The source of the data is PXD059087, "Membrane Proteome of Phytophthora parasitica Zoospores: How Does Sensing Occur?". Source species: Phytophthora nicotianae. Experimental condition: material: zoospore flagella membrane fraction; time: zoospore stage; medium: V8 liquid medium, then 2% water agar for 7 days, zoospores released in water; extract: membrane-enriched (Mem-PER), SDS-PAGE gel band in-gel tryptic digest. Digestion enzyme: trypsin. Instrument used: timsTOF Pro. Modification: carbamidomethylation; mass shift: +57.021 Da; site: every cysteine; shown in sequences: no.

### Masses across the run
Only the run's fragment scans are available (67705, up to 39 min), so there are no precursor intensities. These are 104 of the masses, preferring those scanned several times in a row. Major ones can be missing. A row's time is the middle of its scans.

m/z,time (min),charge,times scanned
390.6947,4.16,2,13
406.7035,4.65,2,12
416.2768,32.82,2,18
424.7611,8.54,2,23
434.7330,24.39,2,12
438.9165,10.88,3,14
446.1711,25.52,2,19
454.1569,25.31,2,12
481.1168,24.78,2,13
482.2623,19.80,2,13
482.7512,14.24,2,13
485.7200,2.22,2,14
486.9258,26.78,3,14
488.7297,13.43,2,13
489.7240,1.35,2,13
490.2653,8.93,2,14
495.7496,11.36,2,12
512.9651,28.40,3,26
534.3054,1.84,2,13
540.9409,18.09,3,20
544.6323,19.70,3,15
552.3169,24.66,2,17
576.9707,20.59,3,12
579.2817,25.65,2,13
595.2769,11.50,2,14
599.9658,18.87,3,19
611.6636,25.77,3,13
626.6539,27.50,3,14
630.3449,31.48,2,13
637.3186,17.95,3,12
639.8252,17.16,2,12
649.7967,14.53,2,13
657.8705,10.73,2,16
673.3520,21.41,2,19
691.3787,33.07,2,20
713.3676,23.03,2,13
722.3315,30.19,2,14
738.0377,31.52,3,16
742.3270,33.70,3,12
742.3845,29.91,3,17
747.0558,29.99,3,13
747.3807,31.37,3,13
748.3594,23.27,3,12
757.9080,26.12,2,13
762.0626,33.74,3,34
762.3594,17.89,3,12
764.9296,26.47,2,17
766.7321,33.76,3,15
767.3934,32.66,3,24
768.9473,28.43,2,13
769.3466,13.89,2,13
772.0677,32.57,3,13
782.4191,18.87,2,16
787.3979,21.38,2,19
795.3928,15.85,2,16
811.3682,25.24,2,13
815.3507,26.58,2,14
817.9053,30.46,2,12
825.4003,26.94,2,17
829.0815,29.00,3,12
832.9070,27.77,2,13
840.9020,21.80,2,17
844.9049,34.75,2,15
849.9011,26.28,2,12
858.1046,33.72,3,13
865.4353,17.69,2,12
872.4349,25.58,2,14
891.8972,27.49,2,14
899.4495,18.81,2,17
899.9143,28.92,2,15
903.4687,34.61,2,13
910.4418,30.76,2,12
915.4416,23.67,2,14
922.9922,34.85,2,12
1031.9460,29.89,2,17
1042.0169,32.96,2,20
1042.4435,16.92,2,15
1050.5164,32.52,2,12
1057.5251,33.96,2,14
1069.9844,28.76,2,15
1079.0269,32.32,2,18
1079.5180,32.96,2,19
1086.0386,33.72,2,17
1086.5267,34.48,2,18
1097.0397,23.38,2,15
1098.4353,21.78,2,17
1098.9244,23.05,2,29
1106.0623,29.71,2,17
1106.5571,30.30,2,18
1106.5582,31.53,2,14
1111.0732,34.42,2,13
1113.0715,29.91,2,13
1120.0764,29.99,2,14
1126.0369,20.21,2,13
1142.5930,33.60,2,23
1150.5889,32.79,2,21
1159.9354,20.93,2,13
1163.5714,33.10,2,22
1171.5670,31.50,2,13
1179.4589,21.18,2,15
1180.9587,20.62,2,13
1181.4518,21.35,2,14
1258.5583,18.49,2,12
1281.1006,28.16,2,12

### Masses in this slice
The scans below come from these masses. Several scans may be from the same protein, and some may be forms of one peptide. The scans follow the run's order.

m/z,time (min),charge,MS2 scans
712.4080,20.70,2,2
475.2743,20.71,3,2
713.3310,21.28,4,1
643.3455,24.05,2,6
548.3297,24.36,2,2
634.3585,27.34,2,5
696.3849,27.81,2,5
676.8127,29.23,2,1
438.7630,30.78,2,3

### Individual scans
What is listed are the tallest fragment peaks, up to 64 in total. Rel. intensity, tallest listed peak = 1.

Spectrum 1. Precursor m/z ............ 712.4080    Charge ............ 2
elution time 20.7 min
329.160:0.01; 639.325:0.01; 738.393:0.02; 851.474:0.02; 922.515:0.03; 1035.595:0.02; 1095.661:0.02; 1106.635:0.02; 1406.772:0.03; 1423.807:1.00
Suggested sequence: RGDPNVVIALAGNK, 90%
Matched peaks: b3 329.160; b6 639.325; b7 738.393; b8 851.474; b9 922.515; b10 1035.595; y11 1095.661; b11 1106.635; parent 1423.807

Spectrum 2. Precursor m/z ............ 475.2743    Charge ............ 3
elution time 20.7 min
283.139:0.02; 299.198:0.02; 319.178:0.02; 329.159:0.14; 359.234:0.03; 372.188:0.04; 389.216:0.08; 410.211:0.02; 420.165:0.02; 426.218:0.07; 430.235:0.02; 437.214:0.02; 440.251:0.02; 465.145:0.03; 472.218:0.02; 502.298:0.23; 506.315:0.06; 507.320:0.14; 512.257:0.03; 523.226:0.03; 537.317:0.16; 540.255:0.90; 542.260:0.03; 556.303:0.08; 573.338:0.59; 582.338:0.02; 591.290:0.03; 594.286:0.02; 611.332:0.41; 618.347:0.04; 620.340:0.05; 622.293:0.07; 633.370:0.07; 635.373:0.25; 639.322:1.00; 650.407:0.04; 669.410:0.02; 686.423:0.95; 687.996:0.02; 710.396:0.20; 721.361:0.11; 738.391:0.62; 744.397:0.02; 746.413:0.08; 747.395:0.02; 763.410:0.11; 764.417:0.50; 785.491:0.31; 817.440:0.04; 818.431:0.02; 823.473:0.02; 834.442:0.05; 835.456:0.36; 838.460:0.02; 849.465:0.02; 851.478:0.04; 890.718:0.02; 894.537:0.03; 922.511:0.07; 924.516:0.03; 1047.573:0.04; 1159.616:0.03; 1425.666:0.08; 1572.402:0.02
Same neutral mass as scan 1, at another charge and at about the same time. Shared peaks include that scan's b3, b6, b7, b8 and b9.
Suggested sequence: RGDPNVVIALAGNK, 99%
Matched peaks: b3 329.159; y4-NH3 372.188; y4 389.216; b4 426.218; y5 502.298; a5 512.257; b5-NH3 523.226; b5 540.255; y6-NH3 556.303; y6 573.338; b12^2 582.338; a6 611.332; b6-NH3 622.293; b6 639.322; y7 686.423; a7 710.396; b7-NH3 721.361; b7 738.391; y8 785.491; b8-NH3 834.442; b8 851.478; b9 922.511

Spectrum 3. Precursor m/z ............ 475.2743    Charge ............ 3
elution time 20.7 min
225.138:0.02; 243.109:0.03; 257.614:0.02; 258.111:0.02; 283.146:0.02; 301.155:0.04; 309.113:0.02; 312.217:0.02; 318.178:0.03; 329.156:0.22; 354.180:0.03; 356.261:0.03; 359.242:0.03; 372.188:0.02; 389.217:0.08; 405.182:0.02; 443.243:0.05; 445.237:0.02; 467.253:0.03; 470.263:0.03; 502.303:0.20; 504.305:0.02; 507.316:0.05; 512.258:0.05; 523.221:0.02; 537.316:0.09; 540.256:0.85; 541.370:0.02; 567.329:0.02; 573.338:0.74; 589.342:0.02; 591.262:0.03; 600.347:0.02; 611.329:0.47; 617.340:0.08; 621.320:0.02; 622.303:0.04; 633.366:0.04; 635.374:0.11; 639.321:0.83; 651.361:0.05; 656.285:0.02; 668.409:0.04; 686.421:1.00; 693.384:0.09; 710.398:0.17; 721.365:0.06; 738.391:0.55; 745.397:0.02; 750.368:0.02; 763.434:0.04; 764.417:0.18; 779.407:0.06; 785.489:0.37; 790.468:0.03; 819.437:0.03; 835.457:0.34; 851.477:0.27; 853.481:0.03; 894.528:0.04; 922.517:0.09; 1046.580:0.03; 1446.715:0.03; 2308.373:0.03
The same precursor as scan 2 and at about the same time. Recurring here: that scan's b7, b8, b9, y4, y5, y6, y7 and y8.
Suggested sequence: RGDPNVVIALAGNK, 99%
Matched peaks: int AGN 243.109; y3-NH3 301.155; y3 318.178; b3 329.156; y4-NH3 372.188; y4 389.217; y5 502.303; a5 512.258; b5-NH3 523.221; b5 540.256; y6 573.338; a6 611.329; b6-H2O 621.320; b6-NH3 622.303; b6 639.321; y7 686.421; a7 710.398; b7-NH3 721.365; b7 738.391; y8 785.489; b8 851.477; b9 922.517

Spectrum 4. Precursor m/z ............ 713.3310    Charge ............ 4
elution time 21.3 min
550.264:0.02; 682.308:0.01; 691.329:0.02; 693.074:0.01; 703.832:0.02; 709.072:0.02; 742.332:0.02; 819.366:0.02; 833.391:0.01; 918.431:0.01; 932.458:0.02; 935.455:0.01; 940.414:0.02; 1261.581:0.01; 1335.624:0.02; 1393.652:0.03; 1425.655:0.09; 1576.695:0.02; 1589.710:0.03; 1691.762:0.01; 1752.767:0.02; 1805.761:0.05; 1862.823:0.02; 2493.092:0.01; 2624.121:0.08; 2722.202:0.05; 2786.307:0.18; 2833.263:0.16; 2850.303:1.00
Suggested sequence: KVEFEEAHQYAEDNDILHM(+15.99)ETSAK, 90%
Matched peaks: y6 682.308; parent-NH3^4 709.072; y7 819.366; b7 833.391; y8 932.458; b10 1261.581; parent^2 1425.655; b13 1576.695; y14 1589.710; y15 1752.767; b15 1805.761; y16-H2O 1862.823; y23 2722.202; parent 2850.303

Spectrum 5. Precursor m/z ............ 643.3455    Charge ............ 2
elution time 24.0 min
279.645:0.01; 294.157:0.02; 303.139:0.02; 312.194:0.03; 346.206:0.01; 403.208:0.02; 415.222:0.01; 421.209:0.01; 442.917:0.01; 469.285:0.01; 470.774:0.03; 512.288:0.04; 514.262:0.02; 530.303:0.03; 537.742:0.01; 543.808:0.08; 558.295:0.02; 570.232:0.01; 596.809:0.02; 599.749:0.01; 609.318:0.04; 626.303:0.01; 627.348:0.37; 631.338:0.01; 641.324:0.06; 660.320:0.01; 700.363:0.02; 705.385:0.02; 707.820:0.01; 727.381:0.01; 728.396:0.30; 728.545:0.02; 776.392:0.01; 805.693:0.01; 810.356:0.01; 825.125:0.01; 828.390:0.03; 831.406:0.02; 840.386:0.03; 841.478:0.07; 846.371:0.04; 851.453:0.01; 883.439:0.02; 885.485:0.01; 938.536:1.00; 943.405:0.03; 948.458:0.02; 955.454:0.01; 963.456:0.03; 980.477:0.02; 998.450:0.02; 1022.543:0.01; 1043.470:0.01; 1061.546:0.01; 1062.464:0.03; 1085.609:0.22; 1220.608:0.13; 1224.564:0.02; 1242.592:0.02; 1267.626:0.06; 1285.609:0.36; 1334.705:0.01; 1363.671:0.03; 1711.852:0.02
Suggested sequence: EAFPITPPQASK, 99%
Matched peaks: int PIT 312.194; y5-H2O 512.288; y5 530.303; b5 558.295; y6 627.348; b6-H2O 641.324; y7 728.396; y8 841.478; y9 938.536; y10 1085.609

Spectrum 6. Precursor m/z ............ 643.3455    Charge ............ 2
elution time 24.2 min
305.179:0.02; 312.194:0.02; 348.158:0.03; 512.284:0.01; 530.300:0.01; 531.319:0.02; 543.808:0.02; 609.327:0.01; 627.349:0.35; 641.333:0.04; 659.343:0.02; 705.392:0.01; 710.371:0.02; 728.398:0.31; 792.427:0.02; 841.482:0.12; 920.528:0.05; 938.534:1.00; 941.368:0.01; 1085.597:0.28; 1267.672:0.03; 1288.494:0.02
Same precursor as scan 5 and at about the same time. Shared peaks include that scan's y5, y6, y7, y8, y9 and y10.
Suggested sequence: EAFPITPPQASK, 99%
Matched peaks: int PIT 312.194; b3 348.158; y5-H2O 512.284; y5 530.300; y6 627.349; b6-H2O 641.333; b6 659.343; y7 728.398; y8 841.482; y9-H2O 920.528; y9 938.534; y10 1085.597

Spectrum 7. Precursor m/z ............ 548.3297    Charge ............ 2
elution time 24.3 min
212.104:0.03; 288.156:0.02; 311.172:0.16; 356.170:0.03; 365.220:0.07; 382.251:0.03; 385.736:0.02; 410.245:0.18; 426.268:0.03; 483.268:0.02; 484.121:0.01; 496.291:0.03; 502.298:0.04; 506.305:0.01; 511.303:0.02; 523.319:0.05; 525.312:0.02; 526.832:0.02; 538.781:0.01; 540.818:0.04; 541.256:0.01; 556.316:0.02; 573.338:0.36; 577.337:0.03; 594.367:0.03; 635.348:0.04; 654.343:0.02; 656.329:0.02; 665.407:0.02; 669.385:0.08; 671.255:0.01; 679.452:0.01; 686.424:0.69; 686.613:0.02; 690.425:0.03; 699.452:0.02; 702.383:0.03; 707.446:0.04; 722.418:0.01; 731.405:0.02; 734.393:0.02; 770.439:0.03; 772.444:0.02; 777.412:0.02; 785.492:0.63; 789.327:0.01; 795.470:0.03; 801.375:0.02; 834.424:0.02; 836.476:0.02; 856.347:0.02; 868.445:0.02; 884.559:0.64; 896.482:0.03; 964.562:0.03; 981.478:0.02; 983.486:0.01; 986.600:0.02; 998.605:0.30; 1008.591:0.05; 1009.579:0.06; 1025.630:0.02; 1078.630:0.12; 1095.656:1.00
Against scan 2, the neutral mass is about 328.16 Da lighter. The peaks in common include scan 2's y5, y6, y7 and y8. Shifted by that mass: scan 2's b5 to 212.104 (b2 here), b6 to 311.172 (b3 here), b7 to 410.245 (b4 here), b8 to 523.319 (b5 here), b9 to 594.367 (b6 here).
Suggested sequence: PNVVIALAGNK, 99%
Matched peaks: b2 212.104; b3 311.172; b4 410.245; y5 502.298; b5-NH3 506.305; b5 523.319; y6-NH3 556.316; y6 573.338; b6-NH3 577.337; b6 594.367; a7 679.452; y7 686.424; b7-NH3 690.425; b7 707.446; y8 785.492; y9 884.559; y10 998.605; parent 1095.656

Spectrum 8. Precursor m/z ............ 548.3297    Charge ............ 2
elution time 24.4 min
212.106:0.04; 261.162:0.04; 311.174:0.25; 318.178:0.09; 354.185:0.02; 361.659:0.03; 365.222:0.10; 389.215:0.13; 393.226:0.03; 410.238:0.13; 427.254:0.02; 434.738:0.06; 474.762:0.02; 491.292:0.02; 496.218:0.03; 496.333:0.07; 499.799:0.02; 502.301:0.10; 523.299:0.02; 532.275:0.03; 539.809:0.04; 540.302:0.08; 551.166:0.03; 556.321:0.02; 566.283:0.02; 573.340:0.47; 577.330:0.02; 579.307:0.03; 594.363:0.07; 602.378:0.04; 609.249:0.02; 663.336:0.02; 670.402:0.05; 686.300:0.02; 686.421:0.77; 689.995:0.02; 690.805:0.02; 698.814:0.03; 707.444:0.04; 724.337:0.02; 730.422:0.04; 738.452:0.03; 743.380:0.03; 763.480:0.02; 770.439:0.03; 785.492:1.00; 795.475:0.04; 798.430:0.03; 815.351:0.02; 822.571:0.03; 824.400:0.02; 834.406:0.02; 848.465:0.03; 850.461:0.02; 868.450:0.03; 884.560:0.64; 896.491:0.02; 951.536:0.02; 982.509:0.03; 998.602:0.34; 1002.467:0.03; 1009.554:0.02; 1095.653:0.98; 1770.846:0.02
The same precursor as scan 7 and at about the same time. Recurring here: that scan's b6, b7, y5, y6, y7, y8, y9 and y10.
Suggested sequence: PNVVIALAGNK, 99%
Matched peaks: b2 212.106; b3 311.174; y3 318.178; y4 389.215; b4 410.238; y10-NH3^2 491.292; y10^2 499.799; y5 502.301; y6 573.340; b6-NH3 577.330; b6 594.363; y7 686.421; b7 707.444; y8 785.492; y9 884.560; y10 998.602; parent 1095.653

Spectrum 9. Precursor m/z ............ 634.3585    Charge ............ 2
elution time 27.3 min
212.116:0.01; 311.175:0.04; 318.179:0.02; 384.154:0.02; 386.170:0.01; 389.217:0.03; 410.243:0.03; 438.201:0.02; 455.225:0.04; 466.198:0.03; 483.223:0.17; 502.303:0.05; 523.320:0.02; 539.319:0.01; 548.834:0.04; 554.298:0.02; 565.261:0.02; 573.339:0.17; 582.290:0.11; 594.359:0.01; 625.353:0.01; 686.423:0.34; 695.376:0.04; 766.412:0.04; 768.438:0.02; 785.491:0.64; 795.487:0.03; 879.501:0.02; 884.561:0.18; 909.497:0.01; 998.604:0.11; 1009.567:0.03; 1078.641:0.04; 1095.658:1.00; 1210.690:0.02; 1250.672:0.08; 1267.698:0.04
Relative to scan 2, the neutral mass is about 156.10 Da lighter. The peaks in common include that scan's y4, y5, y6, y7 and y8. Shifted by that mass: that scan's b5 to 384.154 (b4 here), b6 to 483.223 (b5 here), b7 to 582.290 (b6 here), b8 to 695.376 (b7 here), b9 to 766.412 (b8 here).
Suggested sequence: GDPNVVIALAGNK, 99%
Matched peaks: int PNV 311.175; y3 318.179; b4 384.154; y4 389.217; int PNVV 410.243; a5 455.225; b5-NH3 466.198; b5 483.223; y5 502.303; a6 554.298; b6-NH3 565.261; y6 573.339; b6 582.290; parent-H2O^2 625.353; y7 686.423; b7 695.376; b8 766.412; y8 785.491; b9 879.501; y9 884.561; y10 998.604; y11-NH3 1078.641; y11 1095.658; y12 1210.690

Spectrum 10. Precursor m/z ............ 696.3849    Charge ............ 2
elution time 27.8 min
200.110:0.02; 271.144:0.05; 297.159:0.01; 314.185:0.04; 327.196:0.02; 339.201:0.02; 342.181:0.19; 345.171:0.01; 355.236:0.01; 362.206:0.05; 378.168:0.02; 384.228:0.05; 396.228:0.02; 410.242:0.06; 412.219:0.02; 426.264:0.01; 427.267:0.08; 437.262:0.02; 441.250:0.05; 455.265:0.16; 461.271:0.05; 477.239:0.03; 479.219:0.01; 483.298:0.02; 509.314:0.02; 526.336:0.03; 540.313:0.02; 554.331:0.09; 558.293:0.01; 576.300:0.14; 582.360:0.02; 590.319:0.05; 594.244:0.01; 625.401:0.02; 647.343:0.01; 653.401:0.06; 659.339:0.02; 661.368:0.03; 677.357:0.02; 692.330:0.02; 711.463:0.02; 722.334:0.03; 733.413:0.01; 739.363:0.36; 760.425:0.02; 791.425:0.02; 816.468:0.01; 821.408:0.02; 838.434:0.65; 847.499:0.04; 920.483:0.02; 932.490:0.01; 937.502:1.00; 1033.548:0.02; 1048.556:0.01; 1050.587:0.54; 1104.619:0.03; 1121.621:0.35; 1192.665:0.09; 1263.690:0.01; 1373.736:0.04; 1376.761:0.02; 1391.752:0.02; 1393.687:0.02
Suggested sequence: GAAAAIVVYDVTNK, 99%
Matched peaks: b4 271.144; a5 314.185; b5 342.181; y3-NH3 345.171; int AAIV 355.236; y3 362.206; int VYD 378.168; a6 427.267; b6 455.265; y4 461.271; int VVYD 477.239; int YDVT 479.219; a7 526.336; b7 554.331; y5-H2O 558.293; y5 576.300; a8 625.401; b8 653.401; y6-NH3 722.334; y6 739.363; b9 816.468; y7-NH3 821.408; y7 838.434; y8-NH3 920.483; y8 937.502; y9-NH3 1033.548; y9 1050.587; y10 1121.621; y11 1192.665; y12 1263.690; parent 1391.752

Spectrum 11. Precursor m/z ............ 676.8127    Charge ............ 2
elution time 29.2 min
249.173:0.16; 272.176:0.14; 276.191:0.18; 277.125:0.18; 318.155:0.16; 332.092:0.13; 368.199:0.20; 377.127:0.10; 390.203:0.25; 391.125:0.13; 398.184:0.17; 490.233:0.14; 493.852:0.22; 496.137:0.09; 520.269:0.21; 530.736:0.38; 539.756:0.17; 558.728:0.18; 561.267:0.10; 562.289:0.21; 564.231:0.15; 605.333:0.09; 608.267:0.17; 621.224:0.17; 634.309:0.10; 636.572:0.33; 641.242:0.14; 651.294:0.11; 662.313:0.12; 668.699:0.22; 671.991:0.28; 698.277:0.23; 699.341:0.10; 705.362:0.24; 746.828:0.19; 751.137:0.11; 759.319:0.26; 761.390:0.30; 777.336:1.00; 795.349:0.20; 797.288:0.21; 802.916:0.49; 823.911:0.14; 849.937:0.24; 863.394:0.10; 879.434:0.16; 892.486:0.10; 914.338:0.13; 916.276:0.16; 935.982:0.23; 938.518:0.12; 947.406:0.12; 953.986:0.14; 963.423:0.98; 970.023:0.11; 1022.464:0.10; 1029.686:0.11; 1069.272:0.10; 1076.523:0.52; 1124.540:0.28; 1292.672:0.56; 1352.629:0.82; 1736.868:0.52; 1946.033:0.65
Suggested sequence: FEIWDTAGQ(+0.98)ER, 95%
Matched peaks: b3 390.203; y4 490.233; y5 561.267; y6 662.313; y7-H2O 759.319; y7 777.336; b7 863.394; y8 963.423

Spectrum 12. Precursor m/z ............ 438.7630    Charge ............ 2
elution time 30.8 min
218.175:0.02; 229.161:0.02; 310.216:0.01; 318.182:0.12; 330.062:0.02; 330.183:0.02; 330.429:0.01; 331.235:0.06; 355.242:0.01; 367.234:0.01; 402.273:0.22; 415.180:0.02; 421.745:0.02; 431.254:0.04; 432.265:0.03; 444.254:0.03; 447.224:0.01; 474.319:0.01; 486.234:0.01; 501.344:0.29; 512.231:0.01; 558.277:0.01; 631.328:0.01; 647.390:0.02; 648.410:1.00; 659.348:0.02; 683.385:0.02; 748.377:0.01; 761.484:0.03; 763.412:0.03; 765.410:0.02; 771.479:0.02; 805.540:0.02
Suggested sequence: DLFVAIAK, 99%
Matched peaks: int FVA 318.182; y3 331.235; y4 402.273; y5 501.344; y6 648.410

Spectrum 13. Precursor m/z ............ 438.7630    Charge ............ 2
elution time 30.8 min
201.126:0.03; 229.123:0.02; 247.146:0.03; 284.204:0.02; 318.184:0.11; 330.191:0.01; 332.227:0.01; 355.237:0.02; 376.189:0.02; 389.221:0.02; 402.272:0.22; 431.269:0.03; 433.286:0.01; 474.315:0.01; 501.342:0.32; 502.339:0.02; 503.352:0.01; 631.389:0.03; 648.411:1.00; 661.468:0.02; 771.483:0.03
The same precursor as scan 12 and at about the same time. Shared peaks include that scan's y4, y5 and y6.
Suggested sequence: DLFVAIAK, 90%
Matched peaks: a2 201.126; int FV 247.146; int FVA 318.184; int VAIA 355.237; b3 376.189; y4 402.272; y5 501.342; y6-NH3 631.389; y6 648.411

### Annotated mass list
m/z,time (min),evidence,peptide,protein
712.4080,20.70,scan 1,RGDPNVVIALAGNK,Uncharacterized protein (W2IXK3)
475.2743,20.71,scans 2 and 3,RGDPNVVIALAGNK,Uncharacterized protein (W2IXK3)
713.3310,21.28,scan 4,KVEFEEAHQYAEDNDILHM(+15.99)ETSAK,Uncharacterized protein (W2IXK3)
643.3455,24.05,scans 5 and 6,EAFPITPPQASK,Uncharacterized protein (W2IXK3)
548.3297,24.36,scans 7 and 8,PNVVIALAGNK,Uncharacterized protein (W2IXK3)
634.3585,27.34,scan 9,GDPNVVIALAGNK,Uncharacterized protein (W2IXK3)
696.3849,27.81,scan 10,GAAAAIVVYDVTNK,Uncharacterized protein (W2IXK3)
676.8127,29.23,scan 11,FEIWDTAGQ(+0.98)ER,Uncharacterized protein (W2IXK3)
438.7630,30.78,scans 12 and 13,DLFVAIAK,Uncharacterized protein (W2IXK3)

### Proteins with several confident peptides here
- Scans 1, 2, 3, 4, 5, 6, 7, 8, 9, 10, 11, 12 and 13: 8 peptides of Uncharacterized protein (L914_09588, W2IXK3). These scans cover residues 60-70, 81-94, 110-123, 131-154, 161-168 and 180-191 of its 197 residues.